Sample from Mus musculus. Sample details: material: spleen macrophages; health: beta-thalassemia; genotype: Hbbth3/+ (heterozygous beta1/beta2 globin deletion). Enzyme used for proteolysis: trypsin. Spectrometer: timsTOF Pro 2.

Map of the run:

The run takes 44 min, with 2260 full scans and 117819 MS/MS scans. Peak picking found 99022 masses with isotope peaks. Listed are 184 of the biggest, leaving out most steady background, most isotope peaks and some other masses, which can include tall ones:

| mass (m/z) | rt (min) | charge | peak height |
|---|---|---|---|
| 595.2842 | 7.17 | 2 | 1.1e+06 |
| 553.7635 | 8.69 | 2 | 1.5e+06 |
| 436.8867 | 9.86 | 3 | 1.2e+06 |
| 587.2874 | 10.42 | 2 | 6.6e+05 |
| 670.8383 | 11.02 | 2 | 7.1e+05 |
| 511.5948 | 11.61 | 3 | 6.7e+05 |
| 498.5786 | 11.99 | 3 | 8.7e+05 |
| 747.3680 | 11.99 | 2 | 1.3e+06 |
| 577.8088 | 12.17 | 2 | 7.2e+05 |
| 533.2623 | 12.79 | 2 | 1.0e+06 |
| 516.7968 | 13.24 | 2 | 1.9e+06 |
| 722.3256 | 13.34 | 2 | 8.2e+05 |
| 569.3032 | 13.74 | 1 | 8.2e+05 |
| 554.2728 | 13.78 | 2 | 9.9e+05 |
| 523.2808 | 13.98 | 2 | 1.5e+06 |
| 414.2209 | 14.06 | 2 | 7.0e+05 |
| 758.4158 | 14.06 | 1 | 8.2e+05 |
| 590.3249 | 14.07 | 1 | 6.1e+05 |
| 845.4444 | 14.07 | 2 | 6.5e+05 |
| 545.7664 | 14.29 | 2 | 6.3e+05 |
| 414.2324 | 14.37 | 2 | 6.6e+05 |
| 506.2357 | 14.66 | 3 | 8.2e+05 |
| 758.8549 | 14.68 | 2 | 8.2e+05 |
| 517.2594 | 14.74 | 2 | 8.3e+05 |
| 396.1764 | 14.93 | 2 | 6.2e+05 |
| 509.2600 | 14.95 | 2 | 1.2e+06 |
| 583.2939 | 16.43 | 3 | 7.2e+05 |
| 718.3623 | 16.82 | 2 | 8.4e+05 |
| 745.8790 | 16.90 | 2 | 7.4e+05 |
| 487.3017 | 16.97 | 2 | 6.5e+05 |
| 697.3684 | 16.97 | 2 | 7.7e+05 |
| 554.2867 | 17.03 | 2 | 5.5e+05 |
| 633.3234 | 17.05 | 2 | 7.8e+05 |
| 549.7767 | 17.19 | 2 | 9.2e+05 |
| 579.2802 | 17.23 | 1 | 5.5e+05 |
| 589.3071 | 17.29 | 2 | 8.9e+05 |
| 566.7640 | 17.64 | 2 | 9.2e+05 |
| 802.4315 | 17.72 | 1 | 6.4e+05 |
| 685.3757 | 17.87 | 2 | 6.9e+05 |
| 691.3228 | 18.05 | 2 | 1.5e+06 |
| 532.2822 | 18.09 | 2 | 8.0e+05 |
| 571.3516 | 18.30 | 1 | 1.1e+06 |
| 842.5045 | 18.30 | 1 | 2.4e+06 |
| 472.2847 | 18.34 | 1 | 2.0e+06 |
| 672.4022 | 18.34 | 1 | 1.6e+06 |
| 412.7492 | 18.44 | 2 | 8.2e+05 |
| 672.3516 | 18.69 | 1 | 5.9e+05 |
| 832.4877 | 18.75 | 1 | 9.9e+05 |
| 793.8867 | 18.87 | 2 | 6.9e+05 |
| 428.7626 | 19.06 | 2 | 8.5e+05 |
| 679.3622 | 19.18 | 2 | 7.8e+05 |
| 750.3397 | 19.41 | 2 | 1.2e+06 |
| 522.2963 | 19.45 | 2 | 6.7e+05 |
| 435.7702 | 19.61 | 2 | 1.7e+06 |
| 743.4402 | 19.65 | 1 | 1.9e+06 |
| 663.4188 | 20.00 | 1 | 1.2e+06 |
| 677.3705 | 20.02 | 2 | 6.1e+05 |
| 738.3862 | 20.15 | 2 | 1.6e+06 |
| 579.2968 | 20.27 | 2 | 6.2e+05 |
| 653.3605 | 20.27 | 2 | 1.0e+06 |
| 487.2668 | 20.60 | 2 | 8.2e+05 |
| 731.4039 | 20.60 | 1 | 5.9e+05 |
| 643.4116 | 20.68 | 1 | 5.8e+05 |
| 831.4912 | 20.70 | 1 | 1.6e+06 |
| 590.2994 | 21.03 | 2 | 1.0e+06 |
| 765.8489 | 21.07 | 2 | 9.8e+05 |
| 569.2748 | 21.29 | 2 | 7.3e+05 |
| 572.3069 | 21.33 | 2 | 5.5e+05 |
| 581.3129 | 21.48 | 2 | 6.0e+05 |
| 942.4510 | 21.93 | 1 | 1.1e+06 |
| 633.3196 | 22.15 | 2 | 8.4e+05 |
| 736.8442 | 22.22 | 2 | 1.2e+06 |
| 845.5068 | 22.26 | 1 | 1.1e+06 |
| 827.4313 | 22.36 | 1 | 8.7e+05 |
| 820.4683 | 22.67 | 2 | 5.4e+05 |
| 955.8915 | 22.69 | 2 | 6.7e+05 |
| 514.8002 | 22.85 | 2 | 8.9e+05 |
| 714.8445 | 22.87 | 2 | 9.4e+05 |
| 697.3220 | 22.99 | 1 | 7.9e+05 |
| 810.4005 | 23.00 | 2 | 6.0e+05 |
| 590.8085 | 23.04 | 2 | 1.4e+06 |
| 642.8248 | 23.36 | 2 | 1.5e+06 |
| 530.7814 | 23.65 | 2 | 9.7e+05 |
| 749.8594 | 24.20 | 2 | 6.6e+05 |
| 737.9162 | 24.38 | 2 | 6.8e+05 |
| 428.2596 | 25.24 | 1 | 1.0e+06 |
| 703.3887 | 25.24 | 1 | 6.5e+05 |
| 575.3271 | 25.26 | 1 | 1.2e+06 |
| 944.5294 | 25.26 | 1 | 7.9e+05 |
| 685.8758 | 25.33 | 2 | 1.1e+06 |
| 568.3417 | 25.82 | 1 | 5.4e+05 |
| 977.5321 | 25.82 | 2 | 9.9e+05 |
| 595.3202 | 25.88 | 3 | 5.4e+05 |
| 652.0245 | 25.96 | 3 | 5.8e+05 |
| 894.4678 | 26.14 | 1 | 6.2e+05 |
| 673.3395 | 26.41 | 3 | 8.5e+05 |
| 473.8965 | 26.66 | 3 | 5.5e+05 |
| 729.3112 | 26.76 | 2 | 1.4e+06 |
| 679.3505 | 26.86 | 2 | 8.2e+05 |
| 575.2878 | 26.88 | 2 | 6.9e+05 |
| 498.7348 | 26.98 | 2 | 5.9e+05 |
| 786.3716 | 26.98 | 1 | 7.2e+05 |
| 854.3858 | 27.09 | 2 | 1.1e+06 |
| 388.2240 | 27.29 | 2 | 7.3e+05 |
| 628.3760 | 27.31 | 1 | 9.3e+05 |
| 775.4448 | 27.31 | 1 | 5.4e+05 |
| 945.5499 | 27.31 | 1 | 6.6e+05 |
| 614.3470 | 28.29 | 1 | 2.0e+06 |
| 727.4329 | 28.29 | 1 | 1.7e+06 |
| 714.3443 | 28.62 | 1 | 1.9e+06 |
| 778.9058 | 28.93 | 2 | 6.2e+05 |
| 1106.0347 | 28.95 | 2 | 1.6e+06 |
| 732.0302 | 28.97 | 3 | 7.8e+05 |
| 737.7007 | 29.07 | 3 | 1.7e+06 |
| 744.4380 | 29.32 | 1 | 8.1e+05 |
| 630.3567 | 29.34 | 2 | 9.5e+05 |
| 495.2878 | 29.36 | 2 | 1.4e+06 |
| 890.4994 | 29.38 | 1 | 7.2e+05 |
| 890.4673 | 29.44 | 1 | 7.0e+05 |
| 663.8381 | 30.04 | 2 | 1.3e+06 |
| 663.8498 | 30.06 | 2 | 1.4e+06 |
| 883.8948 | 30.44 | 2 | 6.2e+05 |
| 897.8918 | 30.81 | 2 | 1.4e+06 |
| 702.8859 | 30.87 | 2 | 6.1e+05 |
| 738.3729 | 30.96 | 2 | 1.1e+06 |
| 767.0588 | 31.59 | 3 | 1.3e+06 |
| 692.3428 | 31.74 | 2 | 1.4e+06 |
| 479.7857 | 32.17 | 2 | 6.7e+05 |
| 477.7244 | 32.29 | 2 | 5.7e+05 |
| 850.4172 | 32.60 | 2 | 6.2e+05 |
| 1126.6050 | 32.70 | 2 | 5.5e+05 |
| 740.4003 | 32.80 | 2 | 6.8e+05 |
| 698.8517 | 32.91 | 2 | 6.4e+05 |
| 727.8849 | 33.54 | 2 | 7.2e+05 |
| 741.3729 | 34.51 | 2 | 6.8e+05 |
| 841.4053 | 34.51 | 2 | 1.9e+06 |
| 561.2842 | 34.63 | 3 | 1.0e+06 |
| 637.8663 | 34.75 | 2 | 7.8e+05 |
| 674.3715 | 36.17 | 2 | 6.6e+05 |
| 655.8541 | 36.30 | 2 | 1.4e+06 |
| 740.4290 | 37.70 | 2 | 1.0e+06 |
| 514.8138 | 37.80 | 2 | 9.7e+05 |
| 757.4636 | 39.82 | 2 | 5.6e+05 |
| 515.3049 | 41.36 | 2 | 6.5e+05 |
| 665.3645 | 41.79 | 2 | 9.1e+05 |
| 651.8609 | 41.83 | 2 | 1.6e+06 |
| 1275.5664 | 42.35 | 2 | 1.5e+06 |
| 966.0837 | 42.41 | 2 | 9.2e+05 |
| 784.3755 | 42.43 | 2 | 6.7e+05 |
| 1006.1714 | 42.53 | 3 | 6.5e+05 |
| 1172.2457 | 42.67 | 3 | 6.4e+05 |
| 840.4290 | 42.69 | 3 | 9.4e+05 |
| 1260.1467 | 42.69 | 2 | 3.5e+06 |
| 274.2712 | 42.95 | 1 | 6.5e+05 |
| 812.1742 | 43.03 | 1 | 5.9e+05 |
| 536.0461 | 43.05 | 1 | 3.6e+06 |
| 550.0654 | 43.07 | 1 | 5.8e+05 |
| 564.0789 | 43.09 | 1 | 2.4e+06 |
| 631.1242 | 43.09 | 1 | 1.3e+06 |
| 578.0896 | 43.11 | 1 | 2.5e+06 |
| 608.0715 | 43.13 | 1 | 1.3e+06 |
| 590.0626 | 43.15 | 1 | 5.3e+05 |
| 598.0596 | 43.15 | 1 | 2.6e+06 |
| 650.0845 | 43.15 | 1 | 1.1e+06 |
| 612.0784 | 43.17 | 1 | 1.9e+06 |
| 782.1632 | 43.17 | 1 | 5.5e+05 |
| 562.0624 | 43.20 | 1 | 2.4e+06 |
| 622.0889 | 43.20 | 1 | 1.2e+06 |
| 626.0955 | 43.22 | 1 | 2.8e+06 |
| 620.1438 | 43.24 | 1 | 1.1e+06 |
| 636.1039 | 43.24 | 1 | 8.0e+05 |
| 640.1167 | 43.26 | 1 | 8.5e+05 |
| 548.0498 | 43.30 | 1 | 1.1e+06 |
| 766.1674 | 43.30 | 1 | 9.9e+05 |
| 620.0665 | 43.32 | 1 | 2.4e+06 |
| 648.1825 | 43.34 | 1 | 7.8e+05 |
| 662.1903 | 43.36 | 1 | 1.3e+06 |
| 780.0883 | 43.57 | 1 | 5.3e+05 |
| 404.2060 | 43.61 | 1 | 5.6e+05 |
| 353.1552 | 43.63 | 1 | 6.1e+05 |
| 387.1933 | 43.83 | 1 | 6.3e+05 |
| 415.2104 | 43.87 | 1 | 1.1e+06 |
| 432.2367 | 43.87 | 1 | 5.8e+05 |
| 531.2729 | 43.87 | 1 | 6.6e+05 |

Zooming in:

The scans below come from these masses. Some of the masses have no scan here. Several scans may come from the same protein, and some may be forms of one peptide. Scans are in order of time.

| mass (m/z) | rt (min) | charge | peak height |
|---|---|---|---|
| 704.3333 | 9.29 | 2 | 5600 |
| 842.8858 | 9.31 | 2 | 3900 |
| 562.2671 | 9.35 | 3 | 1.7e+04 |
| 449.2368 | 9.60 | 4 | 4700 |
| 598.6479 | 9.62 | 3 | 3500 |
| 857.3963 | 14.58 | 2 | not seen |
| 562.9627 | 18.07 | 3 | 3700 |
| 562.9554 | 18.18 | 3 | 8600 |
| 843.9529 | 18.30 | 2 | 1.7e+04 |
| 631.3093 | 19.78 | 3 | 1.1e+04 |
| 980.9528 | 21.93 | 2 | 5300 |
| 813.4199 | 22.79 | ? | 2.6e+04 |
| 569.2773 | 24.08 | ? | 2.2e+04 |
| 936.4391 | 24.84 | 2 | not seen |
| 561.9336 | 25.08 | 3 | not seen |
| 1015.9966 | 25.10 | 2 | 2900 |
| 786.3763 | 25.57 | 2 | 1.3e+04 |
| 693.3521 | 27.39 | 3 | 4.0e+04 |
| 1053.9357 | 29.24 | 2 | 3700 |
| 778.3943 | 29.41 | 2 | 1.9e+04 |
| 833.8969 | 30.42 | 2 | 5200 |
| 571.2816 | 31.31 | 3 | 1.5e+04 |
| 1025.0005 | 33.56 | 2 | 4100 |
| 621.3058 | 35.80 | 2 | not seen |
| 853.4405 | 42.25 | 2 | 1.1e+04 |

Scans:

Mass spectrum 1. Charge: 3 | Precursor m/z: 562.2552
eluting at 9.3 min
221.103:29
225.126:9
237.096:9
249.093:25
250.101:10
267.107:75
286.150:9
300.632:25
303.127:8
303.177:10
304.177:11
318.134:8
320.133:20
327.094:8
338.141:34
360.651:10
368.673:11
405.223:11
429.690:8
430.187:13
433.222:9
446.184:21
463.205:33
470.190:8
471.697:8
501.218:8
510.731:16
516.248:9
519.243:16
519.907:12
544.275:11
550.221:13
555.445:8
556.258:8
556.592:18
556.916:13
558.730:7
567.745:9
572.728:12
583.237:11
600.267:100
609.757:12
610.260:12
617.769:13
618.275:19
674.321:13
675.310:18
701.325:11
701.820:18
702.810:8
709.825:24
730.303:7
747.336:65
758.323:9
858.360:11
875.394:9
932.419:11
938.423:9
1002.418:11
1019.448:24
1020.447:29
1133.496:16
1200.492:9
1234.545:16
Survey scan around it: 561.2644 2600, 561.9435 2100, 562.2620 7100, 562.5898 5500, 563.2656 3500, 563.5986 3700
Explained peaks: 303.18 [y2] | 463.21 [y3] | 600.27 [y4] | 300.63 [y4^2] | 747.34 [y5] | 875.39 [y6] | 932.42 [y7] | 1019.45 [y8] | 1133.50 [y9] | 1234.55 [y10] | 617.77 [y10^2] | 674.32 [y11^2] | 709.83 [y12^2] | 519.24 [y13^3] | 267.11 [b2] | 338.14 [b3] | 938.42 [b9] | 286.15 [y2-NH3] | 446.18 [y3-NH3] | 583.24 [y4-NH3] | 730.30 [y5-NH3] | 858.36 [y6-NH3] | 429.69 [y6-NH3^2] | 1002.42 [y8-NH3] | 501.22 [y8-H2O^2] | 558.73 [y9-NH3^2] | 701.33 [y12-NH3^2] | 249.09 [b2-H2O] | 320.13 [b3-H2O] | 433.22 [b4-H2O] | 368.67 [b7-NH3^2] | 556.26 [prec-H2O^3] | 556.59 [prec-NH3^3] | 303.13 [int. TNS] | 618.28 [y10^2+i] | 1020.45 [y8+i]
Sequence: EHAITNSGQFHC[+57.0215]QR
Match confidence: 99%
Other candidates: none

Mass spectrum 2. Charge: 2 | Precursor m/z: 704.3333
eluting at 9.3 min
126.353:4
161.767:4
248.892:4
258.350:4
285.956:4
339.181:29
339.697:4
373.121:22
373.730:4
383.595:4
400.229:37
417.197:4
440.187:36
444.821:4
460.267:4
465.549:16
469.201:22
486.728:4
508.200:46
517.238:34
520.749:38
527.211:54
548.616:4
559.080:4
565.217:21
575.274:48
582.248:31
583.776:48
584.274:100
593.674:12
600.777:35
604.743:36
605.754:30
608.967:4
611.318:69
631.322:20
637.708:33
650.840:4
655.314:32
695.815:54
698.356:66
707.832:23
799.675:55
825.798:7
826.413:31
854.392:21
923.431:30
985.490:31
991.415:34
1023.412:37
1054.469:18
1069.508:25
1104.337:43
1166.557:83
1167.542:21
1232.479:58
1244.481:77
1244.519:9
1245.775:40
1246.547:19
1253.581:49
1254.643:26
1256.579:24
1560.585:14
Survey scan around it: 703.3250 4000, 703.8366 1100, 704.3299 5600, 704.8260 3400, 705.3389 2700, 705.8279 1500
Explained peaks: 400.23 [y4] | 611.32 [y7] | 698.36 [y8] | 826.41 [y9] | 1069.51 [y11] | 1166.56 [y12] | 583.78 [y12^2] | 1253.58 [y13] | 582.25 [b6] | 923.43 [y10-H2O] | 575.27 [y12-NH3^2] | 565.22 [b6-NH3] | 991.42 [b11-NH3] | 695.82 [prec-NH3^2] | 469.20 [int. PQDQ]
Sequence: GPSPQDQSGPGGAPR
Match confidence: 99%
Other candidates: none

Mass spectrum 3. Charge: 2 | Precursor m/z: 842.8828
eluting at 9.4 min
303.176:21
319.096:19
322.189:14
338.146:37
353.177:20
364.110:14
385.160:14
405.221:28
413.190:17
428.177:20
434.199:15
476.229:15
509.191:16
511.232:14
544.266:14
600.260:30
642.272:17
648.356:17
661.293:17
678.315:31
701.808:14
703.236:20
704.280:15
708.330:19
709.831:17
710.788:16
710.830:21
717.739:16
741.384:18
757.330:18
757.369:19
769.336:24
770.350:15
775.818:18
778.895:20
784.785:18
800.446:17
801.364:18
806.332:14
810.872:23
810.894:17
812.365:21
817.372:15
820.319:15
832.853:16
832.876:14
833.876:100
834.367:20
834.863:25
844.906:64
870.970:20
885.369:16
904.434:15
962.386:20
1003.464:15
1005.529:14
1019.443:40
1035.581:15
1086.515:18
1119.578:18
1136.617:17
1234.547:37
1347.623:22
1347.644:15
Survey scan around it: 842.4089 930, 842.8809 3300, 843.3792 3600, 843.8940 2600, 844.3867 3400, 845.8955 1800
The same neutral mass as scan 1, at another charge and at about the same time. The peaks in common include scan 1's b3, y2, y4, y8, y10 and y12^2.
Explained peaks: 303.18 [y2] | 600.26 [y4] | 1019.44 [y8] | 1234.55 [y10] | 1347.62 [y11] | 709.83 [y12^2] | 338.15 [b3] | 833.88 [prec-H2O^2] | 834.37 [prec-NH3^2] | 322.19 [int. HAI] | 413.19 [int. QFH] | 834.86 [prec-NH3^2+i]
Sequence: EHAITNSGQFHC[+57.0215]QR
Match confidence: 90%
Other candidates: none

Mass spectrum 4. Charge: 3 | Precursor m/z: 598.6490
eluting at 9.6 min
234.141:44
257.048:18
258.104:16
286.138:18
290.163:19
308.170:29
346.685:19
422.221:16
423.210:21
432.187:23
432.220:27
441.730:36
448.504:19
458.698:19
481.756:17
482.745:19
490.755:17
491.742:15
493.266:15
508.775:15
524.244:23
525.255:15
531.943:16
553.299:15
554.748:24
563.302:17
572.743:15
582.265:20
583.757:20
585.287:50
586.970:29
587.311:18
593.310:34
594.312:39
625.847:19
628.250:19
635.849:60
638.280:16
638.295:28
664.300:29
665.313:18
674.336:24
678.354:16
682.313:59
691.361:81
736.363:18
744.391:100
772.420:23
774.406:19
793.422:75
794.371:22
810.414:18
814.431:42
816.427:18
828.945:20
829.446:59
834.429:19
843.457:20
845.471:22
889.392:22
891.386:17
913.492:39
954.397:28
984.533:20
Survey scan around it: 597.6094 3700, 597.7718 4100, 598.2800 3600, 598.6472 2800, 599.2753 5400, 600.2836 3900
Explained peaks: 234.14 [y2] | 422.22 [y4] | 585.29 [y5] | 814.43 [y7] | 913.49 [y8] | 984.53 [y9] | 635.85 [y12^2] | 793.42 [y15^2] | 828.95 [y16^2] | 308.17 [b3] | 524.24 [b5] | 682.31 [b7] | 810.41 [b8] | 490.76 [b10^2] | 691.36 [y13-H2O^2] | 290.16 [b3-H2O] | 664.30 [b7-H2O] | 432.22 [b9-H2O^2] | 481.76 [b10-H2O^2] | 678.35 [b13-NH3^2]
Sequence: HAVSEGTKAVTKYTSSK
Match confidence: 99%
Other candidates: none

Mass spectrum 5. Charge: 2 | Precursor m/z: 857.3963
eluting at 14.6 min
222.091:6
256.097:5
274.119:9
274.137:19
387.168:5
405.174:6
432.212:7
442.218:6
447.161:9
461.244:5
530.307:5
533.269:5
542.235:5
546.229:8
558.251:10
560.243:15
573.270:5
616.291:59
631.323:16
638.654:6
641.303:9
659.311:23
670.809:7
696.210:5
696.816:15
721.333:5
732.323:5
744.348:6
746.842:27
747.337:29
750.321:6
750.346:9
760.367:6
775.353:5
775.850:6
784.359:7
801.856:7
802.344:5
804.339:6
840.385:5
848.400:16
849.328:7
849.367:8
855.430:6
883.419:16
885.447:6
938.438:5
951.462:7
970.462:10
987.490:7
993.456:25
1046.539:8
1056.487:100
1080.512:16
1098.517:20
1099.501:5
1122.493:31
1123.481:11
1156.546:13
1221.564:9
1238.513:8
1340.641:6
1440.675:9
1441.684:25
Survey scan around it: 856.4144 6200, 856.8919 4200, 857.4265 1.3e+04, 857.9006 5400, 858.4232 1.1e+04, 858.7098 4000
Explained peaks: 274.14 [y3] | 432.21 [y5] | 616.29 [y7] | 744.35 [y8] | 784.36 [b8] | 883.42 [b9] | 442.22 [b9^2] | 970.46 [b10] | 1098.52 [b11] | 1440.68 [b15] | 1080.51 [b11-H2O] | 760.37 [b16-H2O^2] | 855.43 [a9] | 848.40 [prec-H2O^2]
Sequence: NTSHSSGLVSQPSGTPSA
Match confidence: 80%
Other candidates: none

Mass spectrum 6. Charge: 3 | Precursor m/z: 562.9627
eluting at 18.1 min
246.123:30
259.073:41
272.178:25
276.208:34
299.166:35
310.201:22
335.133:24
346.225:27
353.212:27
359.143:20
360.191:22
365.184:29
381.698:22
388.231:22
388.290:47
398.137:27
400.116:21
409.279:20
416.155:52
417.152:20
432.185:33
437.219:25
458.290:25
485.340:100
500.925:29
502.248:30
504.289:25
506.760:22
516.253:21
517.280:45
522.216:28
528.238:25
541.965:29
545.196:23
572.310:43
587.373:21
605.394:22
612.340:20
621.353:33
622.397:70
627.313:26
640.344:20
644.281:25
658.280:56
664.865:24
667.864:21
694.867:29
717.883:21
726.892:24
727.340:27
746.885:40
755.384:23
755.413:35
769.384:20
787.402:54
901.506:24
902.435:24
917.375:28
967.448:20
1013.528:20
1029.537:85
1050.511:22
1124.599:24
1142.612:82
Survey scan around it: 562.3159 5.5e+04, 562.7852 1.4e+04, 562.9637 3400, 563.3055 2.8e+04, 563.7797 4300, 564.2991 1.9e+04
Explained peaks: 388.29 [y3] | 485.34 [y4] | 622.40 [y5] | 1029.54 [y8] | 1142.61 [y9] | 621.35 [y10^2] | 694.87 [y11^2] | 299.17 [b3] | 787.40 [b7] | 506.76 [y8-NH3^2] | 1124.60 [y9-H2O] | 612.34 [y10-H2O^2] | 528.24 [b5-NH3] | 640.34 [b6-H2O] | 769.38 [b7-H2O] | 360.19 [int. M[+15.9949]VL] | 416.16 [int. YDH] | 545.20 [int. EYDH]
Sequence: LGQM[+15.9949]VLEYDHPLKK
Match confidence: 99%
Other candidates: none

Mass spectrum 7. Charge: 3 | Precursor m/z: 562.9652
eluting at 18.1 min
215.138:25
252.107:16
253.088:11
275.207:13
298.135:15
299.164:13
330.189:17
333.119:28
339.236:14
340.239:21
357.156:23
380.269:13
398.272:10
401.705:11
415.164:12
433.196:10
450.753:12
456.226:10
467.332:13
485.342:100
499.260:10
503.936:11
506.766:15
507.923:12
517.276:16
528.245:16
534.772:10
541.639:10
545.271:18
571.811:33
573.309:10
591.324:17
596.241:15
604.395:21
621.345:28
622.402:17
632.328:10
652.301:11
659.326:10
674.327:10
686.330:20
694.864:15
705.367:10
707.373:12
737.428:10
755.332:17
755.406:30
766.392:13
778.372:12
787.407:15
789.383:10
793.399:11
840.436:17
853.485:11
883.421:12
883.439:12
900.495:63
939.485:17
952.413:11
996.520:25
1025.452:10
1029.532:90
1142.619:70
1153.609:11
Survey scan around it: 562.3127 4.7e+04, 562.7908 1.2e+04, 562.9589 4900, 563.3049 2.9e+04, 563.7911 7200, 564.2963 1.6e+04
Same precursor as scan 6 and at about the same time. The peaks in common include that scan's b7, y4, y5, y8, y9, y10^2 and y11^2.
Explained peaks: 275.21 [y2] | 485.34 [y4] | 622.40 [y5] | 737.43 [y6] | 900.50 [y7] | 450.75 [y7^2] | 1029.53 [y8] | 1142.62 [y9] | 571.81 [y9^2] | 621.35 [y10^2] | 694.86 [y11^2] | 545.27 [b5] | 787.41 [b7] | 467.33 [y4-H2O] | 506.77 [y8-NH3^2] | 528.25 [b5-NH3] | 517.28 [a5] | 339.24 [int. PLK]
Sequence: LGQM[+15.9949]VLEYDHPLKK
Match confidence: 99%
Other candidates: none

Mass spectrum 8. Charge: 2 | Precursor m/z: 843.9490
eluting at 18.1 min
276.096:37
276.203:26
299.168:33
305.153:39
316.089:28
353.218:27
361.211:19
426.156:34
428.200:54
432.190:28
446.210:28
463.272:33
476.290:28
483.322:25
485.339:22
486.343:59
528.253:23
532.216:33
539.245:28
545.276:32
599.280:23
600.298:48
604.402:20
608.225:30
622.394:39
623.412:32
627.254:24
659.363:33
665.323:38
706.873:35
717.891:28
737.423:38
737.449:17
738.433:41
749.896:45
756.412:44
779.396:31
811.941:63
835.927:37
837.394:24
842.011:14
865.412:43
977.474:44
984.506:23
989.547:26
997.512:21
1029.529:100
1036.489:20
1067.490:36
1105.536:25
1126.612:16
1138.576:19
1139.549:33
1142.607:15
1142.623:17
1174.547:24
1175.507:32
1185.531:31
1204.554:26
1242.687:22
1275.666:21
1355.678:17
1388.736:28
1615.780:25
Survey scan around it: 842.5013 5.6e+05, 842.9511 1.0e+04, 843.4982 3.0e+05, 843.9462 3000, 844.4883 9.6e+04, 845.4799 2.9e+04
Same neutral mass as scan 7, in a different charge state and at about the same time. Shared peaks include that scan's b5, y4, y5, y6, y8 and y9.
Explained peaks: 485.34 [y4] | 622.39 [y5] | 737.42 [y6] | 1029.53 [y8] | 1142.62 [y9] | 1388.74 [y11] | 299.17 [b3] | 446.21 [b4] | 545.28 [b5] | 749.90 [y12-H2O^2] | 428.20 [b4-H2O] | 528.25 [b5-NH3] | 1185.53 [b10-NH3] | 811.94 [prec-CH4SO^2] | 432.19 [int. GQM[+15.9949]V]
Sequence: LGQM[+15.9949]VLEYDHPLKK
Match confidence: 99%
Other candidates: none

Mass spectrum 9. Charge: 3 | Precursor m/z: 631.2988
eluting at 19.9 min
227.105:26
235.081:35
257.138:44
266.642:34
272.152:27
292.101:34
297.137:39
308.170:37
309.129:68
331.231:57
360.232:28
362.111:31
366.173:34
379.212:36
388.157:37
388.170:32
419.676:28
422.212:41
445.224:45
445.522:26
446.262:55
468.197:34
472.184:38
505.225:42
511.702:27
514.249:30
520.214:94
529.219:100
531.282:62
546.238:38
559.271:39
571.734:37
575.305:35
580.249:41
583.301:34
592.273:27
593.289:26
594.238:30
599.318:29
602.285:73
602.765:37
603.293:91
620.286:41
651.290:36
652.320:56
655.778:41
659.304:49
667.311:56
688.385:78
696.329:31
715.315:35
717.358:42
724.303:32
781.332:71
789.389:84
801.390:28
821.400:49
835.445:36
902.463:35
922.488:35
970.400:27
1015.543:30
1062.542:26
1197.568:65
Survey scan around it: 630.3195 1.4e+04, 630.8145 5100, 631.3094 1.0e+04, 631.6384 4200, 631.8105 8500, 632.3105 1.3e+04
Explained peaks: 331.23 [y3] | 446.26 [y4] | 575.31 [y5] | 688.39 [y6] | 835.45 [y7] | 922.49 [y8] | 667.31 [y11^2] | 309.13 [b3] | 422.21 [b4] | 559.27 [b5] | 696.33 [b6] | 970.40 [b8] | 529.22 [b9^2] | 659.30 [b11^2] | 781.33 [b13^2] | 235.08 [b2-NH3] | 292.10 [b3-NH3] | 419.68 [b7-H2O^2] | 520.21 [b9-H2O^2] | 594.24 [b10-NH3^2] | 308.17 [int. HGL] | 362.11 [int. C[+57.0215]NS] | 505.23 [int. FLED]
Sequence: NHGLHHC[+57.0215]NSFLEDLAK
Match confidence: 99%
Other candidates: none

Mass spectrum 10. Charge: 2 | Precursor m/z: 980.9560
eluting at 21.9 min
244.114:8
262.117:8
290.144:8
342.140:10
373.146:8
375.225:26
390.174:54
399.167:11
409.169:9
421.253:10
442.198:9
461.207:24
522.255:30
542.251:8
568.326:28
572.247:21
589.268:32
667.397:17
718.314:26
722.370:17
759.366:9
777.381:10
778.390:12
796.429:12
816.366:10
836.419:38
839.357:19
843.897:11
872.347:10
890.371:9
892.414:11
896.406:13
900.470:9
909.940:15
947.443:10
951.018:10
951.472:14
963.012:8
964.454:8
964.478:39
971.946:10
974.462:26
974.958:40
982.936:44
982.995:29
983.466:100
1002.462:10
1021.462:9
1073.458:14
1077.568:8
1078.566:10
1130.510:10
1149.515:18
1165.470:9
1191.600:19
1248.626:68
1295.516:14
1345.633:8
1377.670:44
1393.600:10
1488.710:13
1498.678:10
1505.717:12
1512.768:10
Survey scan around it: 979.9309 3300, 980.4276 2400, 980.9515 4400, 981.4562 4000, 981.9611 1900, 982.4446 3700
Explained peaks: 1165.47 [y10] | 839.36 [y14^2] | 421.25 [b4] | 568.33 [b5] | 667.40 [b6] | 796.43 [b7] | 971.95 [prec-H2O^2]
Sequence: AVLHFVEGGEC[+57.0215]EEETVR
Match confidence: 90%
Other candidates: none

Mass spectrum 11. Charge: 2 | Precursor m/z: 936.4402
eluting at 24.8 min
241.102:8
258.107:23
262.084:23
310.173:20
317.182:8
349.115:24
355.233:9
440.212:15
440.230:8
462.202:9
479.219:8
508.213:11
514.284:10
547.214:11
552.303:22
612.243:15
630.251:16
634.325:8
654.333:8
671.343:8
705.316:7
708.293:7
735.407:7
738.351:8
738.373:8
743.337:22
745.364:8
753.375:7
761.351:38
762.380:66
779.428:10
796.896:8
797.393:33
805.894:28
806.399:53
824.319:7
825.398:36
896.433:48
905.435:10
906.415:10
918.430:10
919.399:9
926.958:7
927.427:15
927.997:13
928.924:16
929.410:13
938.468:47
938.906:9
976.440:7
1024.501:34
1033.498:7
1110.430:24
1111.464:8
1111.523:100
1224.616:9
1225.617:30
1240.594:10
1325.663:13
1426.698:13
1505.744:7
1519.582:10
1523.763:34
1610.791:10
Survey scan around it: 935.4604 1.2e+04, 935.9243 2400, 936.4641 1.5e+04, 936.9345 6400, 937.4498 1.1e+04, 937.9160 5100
Explained peaks: 310.17 [y2] | 552.30 [y4] | 738.37 [y6] | 825.40 [y7] | 896.43 [y8] | 1024.50 [y9] | 1111.52 [y10] | 1224.62 [y11] | 1325.66 [y12] | 1426.70 [y13] | 1523.76 [y14] | 762.38 [y14^2] | 1610.79 [y15] | 805.89 [y15^2] | 262.08 [b2] | 349.12 [b3] | 547.21 [b5] | 761.35 [b7] | 976.44 [b9] | 440.21 [y8-NH3^2] | 654.33 [y12-H2O^2] | 1505.74 [y14-H2O] | 753.38 [y14-H2O^2] | 796.90 [y15-H2O^2] | 797.39 [y15-NH3^2] | 630.25 [b6-H2O] | 743.34 [b7-H2O] | 927.43 [prec-H2O^2] | 806.40 [y15^2+i]
Sequence: TC[+57.0215]SPTTLSQASADLEYK
Match confidence: 99%
Other candidates: none

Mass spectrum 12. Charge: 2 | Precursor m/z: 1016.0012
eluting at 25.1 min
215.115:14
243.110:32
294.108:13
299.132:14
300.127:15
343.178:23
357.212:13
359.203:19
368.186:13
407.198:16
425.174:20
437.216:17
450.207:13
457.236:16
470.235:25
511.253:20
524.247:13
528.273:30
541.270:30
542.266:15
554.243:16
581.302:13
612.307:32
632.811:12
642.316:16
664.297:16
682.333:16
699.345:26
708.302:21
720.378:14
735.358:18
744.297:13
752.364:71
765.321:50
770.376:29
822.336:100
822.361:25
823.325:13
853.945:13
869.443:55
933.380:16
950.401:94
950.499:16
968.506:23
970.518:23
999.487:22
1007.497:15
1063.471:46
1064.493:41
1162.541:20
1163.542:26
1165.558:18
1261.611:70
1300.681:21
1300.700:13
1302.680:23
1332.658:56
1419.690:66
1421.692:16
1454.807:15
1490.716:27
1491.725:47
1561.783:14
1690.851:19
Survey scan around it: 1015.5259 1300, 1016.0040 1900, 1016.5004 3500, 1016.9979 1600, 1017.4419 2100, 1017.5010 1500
Explained peaks: 450.21 [y3] | 708.30 [y5] | 765.32 [y6] | 822.34 [y7] | 950.40 [y8] | 1063.47 [y9] | 1162.54 [y10] | 1261.61 [y11] | 1332.66 [y12] | 1419.69 [y13] | 1490.72 [y14] | 1561.78 [y15] | 243.11 [b3] | 470.24 [b5] | 541.27 [b6] | 612.31 [b7] | 699.35 [b8] | 770.38 [b9] | 869.44 [b10] | 968.51 [b11] | 933.38 [y8-NH3] | 999.49 [y9-CH4SO] | 524.25 [b6-NH3] | 752.36 [b9-H2O] | 950.50 [b11-H2O] | 215.12 [a3] | 1007.50 [prec-NH3^2] | 357.21 [int. SAVV] | 1163.54 [y10+i] | 1491.73 [y14+i]
Sequence: NGAVQAASAVVLQGGEEM[+15.9949]QR
Match confidence: 98%
Other candidates: none

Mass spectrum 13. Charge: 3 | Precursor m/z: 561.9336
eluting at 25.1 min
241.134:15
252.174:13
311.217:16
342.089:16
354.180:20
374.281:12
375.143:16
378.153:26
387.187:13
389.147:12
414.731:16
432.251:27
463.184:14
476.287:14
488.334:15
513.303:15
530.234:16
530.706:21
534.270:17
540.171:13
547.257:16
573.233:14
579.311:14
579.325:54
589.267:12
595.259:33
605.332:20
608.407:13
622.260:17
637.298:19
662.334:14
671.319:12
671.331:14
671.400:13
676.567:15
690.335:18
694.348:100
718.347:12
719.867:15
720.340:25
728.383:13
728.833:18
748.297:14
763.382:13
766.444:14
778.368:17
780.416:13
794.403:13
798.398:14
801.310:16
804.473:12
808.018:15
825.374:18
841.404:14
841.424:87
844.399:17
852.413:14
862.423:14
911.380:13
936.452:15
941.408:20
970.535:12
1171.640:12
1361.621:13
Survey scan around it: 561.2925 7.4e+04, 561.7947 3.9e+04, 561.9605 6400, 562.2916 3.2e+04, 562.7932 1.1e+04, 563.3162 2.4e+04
Explained peaks: 432.25 [y4] | 579.33 [y5] | 694.35 [y6] | 841.42 [y7] | 671.33 [y11^2] | 728.83 [y12^2] | 778.37 [y13^2] | 825.37 [b7-H2O] | 387.19 [int. EEK]
Sequence: QVDNEEKFDFSGLR
Match confidence: 99%
Other candidates: none

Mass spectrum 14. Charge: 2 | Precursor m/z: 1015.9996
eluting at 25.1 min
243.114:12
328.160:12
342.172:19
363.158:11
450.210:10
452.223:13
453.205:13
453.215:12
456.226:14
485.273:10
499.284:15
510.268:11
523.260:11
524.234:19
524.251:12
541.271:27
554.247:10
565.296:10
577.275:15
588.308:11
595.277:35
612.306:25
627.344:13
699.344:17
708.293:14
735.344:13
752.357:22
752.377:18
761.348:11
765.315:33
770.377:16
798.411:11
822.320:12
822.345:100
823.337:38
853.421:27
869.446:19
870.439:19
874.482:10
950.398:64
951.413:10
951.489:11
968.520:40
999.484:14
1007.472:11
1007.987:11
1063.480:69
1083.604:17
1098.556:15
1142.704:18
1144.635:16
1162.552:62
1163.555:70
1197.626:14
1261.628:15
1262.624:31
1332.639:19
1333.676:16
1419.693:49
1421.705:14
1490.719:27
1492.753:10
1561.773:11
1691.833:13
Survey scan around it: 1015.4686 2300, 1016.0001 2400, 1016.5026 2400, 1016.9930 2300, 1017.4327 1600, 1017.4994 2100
Same precursor as scan 12 and at about the same time. Recurring here: scan 12's y8, y9, y10, y11, y12, y13, y14 and y15.
Explained peaks: 450.21 [y3] | 708.29 [y5] | 765.32 [y6] | 822.35 [y7] | 950.40 [y8] | 1063.48 [y9] | 1162.55 [y10] | 1261.63 [y11] | 1332.64 [y12] | 1419.69 [y13] | 1490.72 [y14] | 1561.77 [y15] | 342.17 [b4] | 541.27 [b6] | 612.31 [b7] | 699.34 [b8] | 770.38 [b9] | 869.45 [b10] | 968.52 [b11] | 999.48 [y9-CH4SO] | 1098.56 [y10-CH4SO] | 1197.63 [y11-CH4SO] | 452.22 [b5-H2O] | 453.21 [b5-NH3] | 523.26 [b6-H2O] | 524.25 [b6-NH3] | 595.28 [b7-NH3] | 752.38 [b9-H2O] | 951.49 [b11-NH3] | 1007.47 [prec-NH3^2] | 1163.56 [y10+i]
Sequence: NGAVQAASAVVLQGGEEM[+15.9949]QR
Match confidence: 99%
Other candidates: none

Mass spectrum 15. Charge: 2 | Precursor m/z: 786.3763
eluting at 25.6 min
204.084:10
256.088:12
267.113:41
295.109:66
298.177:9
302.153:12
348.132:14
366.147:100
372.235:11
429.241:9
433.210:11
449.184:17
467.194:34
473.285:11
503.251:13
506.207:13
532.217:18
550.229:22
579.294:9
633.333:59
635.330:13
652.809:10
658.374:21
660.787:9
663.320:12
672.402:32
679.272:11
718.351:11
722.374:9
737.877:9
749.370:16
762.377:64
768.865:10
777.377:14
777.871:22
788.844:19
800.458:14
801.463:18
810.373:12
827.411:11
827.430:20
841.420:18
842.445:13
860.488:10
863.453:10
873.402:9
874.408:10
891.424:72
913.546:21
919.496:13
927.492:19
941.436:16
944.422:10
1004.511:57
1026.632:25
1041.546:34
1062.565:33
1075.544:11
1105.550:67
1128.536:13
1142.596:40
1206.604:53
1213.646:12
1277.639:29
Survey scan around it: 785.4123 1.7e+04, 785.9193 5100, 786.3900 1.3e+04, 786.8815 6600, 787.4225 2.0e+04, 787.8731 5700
Explained peaks: 633.33 [y5] | 762.38 [y6] | 891.42 [y7] | 1004.51 [y8] | 1105.55 [y9] | 1206.60 [y10] | 1277.64 [y11] | 295.11 [b2] | 366.15 [b3] | 467.19 [b4] | 810.37 [b7] | 873.40 [y7-H2O] | 874.41 [y7-NH3] | 1142.60 [y10-CH4SO] | 1213.65 [y11-CH4SO] | 348.13 [b3-H2O] | 449.18 [b4-H2O] | 550.23 [b5-H2O] | 663.32 [b6-H2O] | 267.11 [a2] | 777.38 [prec-H2O^2] | 777.87 [prec-NH3^2]
Sequence: M[+15.9949]FATTLEEPTM[+15.9949]LR
Match confidence: 99%
Other candidates: none

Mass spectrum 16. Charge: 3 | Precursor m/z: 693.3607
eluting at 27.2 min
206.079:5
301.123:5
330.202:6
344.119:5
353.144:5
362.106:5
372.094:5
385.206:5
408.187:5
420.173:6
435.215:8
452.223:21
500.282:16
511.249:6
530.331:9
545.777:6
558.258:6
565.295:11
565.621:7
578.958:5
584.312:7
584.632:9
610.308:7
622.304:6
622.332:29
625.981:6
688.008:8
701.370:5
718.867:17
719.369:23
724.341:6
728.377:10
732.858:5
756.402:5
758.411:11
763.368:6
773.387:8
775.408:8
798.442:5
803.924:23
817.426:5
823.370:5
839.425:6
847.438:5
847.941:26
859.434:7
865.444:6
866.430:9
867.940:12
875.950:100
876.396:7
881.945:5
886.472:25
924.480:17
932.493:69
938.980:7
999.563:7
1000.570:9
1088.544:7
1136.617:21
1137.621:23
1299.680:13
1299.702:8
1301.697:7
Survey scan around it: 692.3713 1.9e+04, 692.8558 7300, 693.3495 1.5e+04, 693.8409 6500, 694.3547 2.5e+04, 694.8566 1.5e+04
Explained peaks: 530.33 [y4] | 758.41 [y6] | 886.47 [y7] | 999.56 [y8] | 500.28 [y8^2] | 1136.62 [y9] | 1299.68 [y10] | 718.87 [y11^2] | 775.41 [y12^2] | 803.92 [y13^2] | 847.44 [y14^2] | 875.95 [y15^2] | 932.49 [y16^2] | 385.21 [b4] | 511.25 [b6-H2O] | 719.37 [y11^2+i] | 1137.62 [y9+i]
Sequence: DVLGSGIHYHLQNNELLR
Match confidence: 99%
Other candidates: none

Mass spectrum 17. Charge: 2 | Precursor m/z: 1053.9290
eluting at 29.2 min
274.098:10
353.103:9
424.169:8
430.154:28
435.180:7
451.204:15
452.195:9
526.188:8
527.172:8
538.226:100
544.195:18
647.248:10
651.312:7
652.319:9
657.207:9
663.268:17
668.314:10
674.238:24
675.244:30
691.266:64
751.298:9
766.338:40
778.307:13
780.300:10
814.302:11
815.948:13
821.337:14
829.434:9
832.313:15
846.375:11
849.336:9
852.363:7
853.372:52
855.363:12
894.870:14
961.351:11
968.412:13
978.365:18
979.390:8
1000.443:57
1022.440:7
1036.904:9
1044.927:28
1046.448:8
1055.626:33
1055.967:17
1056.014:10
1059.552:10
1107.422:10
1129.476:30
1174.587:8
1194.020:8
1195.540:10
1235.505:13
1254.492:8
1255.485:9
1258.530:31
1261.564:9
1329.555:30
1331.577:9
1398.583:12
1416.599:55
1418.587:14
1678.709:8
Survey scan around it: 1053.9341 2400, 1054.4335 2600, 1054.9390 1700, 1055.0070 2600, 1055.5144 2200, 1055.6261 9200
Explained peaks: 451.20 [y3] | 538.23 [y4] | 651.31 [y5] | 766.34 [y6] | 853.37 [y7] | 1000.44 [y8] | 1129.48 [y9] | 1258.53 [y10] | 1329.56 [y11] | 1416.60 [y12] | 430.15 [b4] | 544.20 [b5] | 691.27 [b6] | 778.31 [b7] | 849.34 [b8] | 978.37 [b9] | 1107.42 [b10] | 1254.49 [b11] | 1398.58 [y12-H2O] | 894.87 [y15-NH3^2] | 526.19 [b5-H2O] | 527.17 [b5-NH3] | 674.24 [b6-NH3] | 832.31 [b8-NH3] | 961.35 [b9-NH3] | 274.10 [a3] | 663.27 [a6] | 821.34 [a8] | 1044.93 [prec-H2O^2] | 1255.49 [b11+i]
Sequence: DGEQNFSAEEFSDISEM[+15.9949]R
Match confidence: 99%
Other candidates: none

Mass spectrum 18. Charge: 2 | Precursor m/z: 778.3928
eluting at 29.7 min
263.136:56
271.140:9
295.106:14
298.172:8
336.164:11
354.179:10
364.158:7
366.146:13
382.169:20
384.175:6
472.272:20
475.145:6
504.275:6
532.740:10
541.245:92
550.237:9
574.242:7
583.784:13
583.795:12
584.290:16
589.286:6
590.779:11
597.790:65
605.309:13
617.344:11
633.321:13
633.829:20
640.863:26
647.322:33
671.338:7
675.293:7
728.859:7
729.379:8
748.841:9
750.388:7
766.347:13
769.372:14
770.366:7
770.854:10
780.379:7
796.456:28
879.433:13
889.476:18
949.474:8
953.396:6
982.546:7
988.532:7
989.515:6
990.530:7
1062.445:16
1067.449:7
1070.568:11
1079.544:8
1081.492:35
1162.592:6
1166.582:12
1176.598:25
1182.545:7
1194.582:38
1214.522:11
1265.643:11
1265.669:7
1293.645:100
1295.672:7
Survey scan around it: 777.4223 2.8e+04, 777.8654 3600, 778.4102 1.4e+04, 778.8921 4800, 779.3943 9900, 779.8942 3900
Relative to scan 15, this peptide measures about 15.97 Da lighter. Shared peaks include that scan's b2 and b3. Shifted by that mass: scan 15's y8 to 988.53.
Explained peaks: 617.34 [y5] | 988.53 [y8] | 295.11 [b2] | 366.15 [b3] | 550.24 [b5-H2O] | 769.37 [prec-H2O^2]
Sequence: M[+15.9949]FATTLEEPTMLR
Match confidence: 85%
Other candidates: none

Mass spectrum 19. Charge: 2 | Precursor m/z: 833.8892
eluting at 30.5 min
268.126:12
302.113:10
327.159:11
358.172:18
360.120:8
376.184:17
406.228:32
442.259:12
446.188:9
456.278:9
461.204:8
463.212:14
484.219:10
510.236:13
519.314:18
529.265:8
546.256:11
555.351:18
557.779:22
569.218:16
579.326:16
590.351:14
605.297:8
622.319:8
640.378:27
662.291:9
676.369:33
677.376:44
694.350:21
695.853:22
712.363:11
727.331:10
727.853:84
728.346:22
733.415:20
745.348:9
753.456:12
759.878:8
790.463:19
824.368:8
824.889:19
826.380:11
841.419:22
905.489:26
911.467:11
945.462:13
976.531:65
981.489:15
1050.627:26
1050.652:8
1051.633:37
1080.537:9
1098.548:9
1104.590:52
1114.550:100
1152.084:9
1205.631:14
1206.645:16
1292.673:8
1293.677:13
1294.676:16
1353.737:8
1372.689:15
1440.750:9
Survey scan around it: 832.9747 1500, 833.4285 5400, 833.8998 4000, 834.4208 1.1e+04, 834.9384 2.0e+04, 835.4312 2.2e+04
Against scan 13, the neutral mass is about 17.02 Da lighter. The peaks in common include that scan's y5, y6 and y7.
Explained peaks: 579.33 [y5] | 694.35 [y6] | 841.42 [y7] | 1098.55 [y9] | 569.22 [b5] | 1080.54 [y9-H2O] | 605.30 [y10-H2O^2] | 824.89 [prec-H2O^2]
Sequence: [-17.0265]-QVDNEEKFDFSGLR
Match confidence: 90%
Other candidates: none
Probable co-eluting peptide: EVFSTQADLSAITGTK/2 at m/z 834.43, with 376.18 [b3] | 406.23 [y4] | 519.31 [y5] | 590.35 [y6] | 790.46 [y8] | 905.49 [y9] | 976.53 [y10] | 1104.59 [y11] | 1205.63 [y12] | 1292.67 [y13]

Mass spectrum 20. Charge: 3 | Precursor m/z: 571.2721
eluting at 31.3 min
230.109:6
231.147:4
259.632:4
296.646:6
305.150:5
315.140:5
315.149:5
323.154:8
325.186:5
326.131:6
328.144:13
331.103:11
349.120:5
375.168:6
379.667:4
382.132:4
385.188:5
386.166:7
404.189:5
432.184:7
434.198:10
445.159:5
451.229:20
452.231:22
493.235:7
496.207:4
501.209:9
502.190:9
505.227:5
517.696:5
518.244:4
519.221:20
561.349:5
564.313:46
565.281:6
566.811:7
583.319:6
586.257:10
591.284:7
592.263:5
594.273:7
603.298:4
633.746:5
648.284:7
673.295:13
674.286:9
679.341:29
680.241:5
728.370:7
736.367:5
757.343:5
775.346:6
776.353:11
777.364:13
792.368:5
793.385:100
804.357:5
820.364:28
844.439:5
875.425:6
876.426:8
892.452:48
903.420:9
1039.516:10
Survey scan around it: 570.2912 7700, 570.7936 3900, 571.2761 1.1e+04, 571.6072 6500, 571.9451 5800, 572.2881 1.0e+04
Explained peaks: 451.23 [y3] | 564.31 [y4] | 679.34 [y5] | 793.39 [y6] | 892.45 [y7] | 1039.52 [y8] | 325.19 [b4] | 673.30 [b7] | 820.36 [b8] | 434.20 [y3-NH3] | 776.35 [y6-NH3] | 875.43 [y7-NH3] | 792.37 [a8] | 349.12 [int. M[+15.9949]NS] | 375.17 [int. IM[+15.9949]N] | 505.23 [int. DIFE]
Sequence: AT[-18.0106]GIM[+15.9949]NSFVNDIFER
Match confidence: 75%
Other candidates: ATGIM[+15.9949]NS[-18.0106]FVNDIFER (confidence 10%)

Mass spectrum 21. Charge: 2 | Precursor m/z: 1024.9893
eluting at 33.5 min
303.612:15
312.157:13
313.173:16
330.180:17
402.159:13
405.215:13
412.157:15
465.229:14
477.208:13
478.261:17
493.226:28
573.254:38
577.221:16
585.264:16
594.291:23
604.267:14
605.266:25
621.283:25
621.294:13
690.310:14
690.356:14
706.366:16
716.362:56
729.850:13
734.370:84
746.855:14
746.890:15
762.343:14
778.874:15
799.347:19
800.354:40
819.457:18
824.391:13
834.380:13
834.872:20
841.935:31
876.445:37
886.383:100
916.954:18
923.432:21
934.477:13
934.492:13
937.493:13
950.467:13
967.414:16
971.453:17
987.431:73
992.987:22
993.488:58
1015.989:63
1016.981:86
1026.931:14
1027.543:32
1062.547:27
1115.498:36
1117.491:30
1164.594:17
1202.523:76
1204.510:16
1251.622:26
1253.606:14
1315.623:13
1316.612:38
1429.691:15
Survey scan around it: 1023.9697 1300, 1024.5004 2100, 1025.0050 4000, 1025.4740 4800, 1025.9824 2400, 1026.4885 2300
Explained peaks: 573.25 [y4] | 799.35 [y6] | 886.38 [y7] | 987.43 [y8] | 1115.50 [y9] | 1202.52 [y10] | 1315.62 [y11] | 778.87 [y13^2] | 916.95 [y15^2] | 493.23 [b4] | 621.28 [b5] | 734.37 [b6] | 934.49 [b8] | 1062.55 [b9] | 923.43 [y8-CH4SO] | 312.16 [b3-H2O] | 604.27 [b5-NH3] | 716.36 [b6-H2O] | 992.99 [prec-CH4SO^2] | 1015.99 [prec-H2O^2] | 405.22 [int. LYQ]
Sequence: ESLYQLLSQTSPENM[+15.9949]HR
Match confidence: 99%
Other candidates: none

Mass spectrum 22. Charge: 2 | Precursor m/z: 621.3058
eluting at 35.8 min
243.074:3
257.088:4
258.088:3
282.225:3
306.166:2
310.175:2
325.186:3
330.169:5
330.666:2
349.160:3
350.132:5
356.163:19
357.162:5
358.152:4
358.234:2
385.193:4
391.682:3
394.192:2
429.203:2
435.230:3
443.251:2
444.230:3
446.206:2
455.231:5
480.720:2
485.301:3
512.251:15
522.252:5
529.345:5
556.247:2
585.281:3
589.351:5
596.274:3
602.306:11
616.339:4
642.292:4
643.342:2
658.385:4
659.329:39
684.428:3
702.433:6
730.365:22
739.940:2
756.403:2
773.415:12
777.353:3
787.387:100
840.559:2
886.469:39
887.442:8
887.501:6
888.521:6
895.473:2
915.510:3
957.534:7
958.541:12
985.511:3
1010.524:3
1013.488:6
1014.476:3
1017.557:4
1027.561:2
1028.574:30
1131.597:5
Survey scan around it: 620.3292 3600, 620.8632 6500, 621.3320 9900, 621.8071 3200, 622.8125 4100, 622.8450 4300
Explained peaks: 602.31 [y5] | 659.33 [y6] | 330.17 [y6^2] | 730.37 [y7] | 787.39 [y8] | 394.19 [y8^2] | 985.51 [y10] | 356.16 [b3] | 455.23 [b4] | 512.25 [b5] | 585.28 [y5-NH3] | 258.09 [int. PC[+57.0215]]
Sequence: C[+39.9949]LVVGAGPC[+57.0215]GLR
Match confidence: 75%
Other candidates: none

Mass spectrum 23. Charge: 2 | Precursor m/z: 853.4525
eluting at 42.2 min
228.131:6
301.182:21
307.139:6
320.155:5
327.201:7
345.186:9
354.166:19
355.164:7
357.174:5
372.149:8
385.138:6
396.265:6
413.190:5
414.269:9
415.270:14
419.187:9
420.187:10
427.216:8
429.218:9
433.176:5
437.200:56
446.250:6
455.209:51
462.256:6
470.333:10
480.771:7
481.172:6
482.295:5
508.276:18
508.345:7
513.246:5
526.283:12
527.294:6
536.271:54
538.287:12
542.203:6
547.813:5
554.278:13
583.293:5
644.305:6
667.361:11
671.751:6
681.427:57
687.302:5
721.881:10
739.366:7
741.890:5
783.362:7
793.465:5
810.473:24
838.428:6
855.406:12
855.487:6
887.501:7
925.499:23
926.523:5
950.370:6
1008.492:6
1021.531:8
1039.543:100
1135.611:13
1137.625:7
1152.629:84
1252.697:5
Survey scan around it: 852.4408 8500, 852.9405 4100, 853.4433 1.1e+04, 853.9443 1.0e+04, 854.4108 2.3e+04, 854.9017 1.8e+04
Explained peaks: 301.18 [y3] | 414.27 [y4] | 681.43 [y7] | 810.47 [y8] | 925.50 [y9] | 1039.54 [y10] | 1152.63 [y11] | 354.17 [b3] | 455.21 [b4] | 554.28 [b5] | 667.36 [b6] | 1021.53 [y10-H2O] | 1135.61 [y11-NH3] | 437.20 [b4-H2O] | 536.27 [b5-H2O] | 427.22 [a4] | 526.28 [a5] | 228.13 [int. LN] | 327.20 [int. VLN]
Sequence: [-18.0106]-ELETVLNDEPGLLGPK
Match confidence: 75%
Other candidates: none

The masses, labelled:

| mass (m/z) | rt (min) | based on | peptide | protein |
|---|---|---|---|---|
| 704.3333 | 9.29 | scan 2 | GPSPQDQSGPGGAPR | Clptm1 |
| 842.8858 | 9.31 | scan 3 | EHAITNSGQFHC[+57.0215]QR | Nckap1l |
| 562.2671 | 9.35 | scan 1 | EHAITNSGQFHC[+57.0215]QR | Nckap1l |
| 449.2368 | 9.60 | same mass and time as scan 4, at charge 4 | HAVSEGTKAVTKYTSSK | H2bc4 (or a close relative) |
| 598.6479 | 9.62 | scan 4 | HAVSEGTKAVTKYTSSK | H2bc4 (or a close relative) |
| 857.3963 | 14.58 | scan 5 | NTSHSSGLVSQPSGTPSA (uncertain) | Mical1, if the peptide is right |
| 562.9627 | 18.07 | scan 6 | LGQM[+15.9949]VLEYDHPLKK | Nckap1l |
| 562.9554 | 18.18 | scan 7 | LGQM[+15.9949]VLEYDHPLKK | Nckap1l |
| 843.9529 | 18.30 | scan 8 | LGQM[+15.9949]VLEYDHPLKK | Nckap1l |
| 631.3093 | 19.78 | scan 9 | NHGLHHC[+57.0215]NSFLEDLAK | Nckap1l |
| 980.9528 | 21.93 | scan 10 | AVLHFVEGGEC[+57.0215]EEETVR | Ifrd2 |
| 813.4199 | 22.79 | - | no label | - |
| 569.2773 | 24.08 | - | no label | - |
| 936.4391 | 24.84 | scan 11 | TC[+57.0215]SPTTLSQASADLEYK | Trim25 |
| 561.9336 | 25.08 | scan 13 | QVDNEEKFDFSGLR | Nckap1l |
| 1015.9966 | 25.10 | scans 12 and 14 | NGAVQAASAVVLQGGEEM[+15.9949]QR | Pepd |
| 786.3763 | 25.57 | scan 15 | M[+15.9949]FATTLEEPTM[+15.9949]LR | Nckap1l |
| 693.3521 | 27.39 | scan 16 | DVLGSGIHYHLQNNELLR | Ifrd2 |
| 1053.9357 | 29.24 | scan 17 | DGEQNFSAEEFSDISEM[+15.9949]R | Nckap1l |
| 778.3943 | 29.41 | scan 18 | M[+15.9949]FATTLEEPTMLR | Nckap1l |
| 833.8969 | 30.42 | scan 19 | [-17.0265]-QVDNEEKFDFSGLR | Nckap1l |
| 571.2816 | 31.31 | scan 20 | AT[-18.0106]GIM[+15.9949]NSFVNDIFER (site uncertain) | a variant or close relative of H2bc4 |
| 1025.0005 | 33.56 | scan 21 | ESLYQLLSQTSPENM[+15.9949]HR | Mical1 |
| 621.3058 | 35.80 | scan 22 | C[+39.9949]LVVGAGPC[+57.0215]GLR (uncertain) | Mical1, if the peptide is right |
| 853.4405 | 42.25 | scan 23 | [-18.0106]-ELETVLNDEPGLLGPK (uncertain) | Nckap1l, if the peptide is right |

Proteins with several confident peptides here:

- Scans 1, 3, 6, 7, 8, 9, 13, 15, 17, 18 and 19: 6 peptides of Nck-associated protein 1-like (Nckap1l, Q8K1X4). These scans cover residues 176-189, 327-340, 473-486, 551-563, 592-607 and 821-838 of its 1134 residues. Scan 23 may belong here too.
- Scans 4 and 20: 2 peptides of Histone H2B type 1-C/E/G (H2bc4, Q6ZWY9) or of its close relatives.
- Scans 10 and 16: 2 peptides of Interferon-related developmental regulator 2 (Ifrd2, Q9D8U0). These scans cover residues 334-350 and 372-389 of its 441 residues.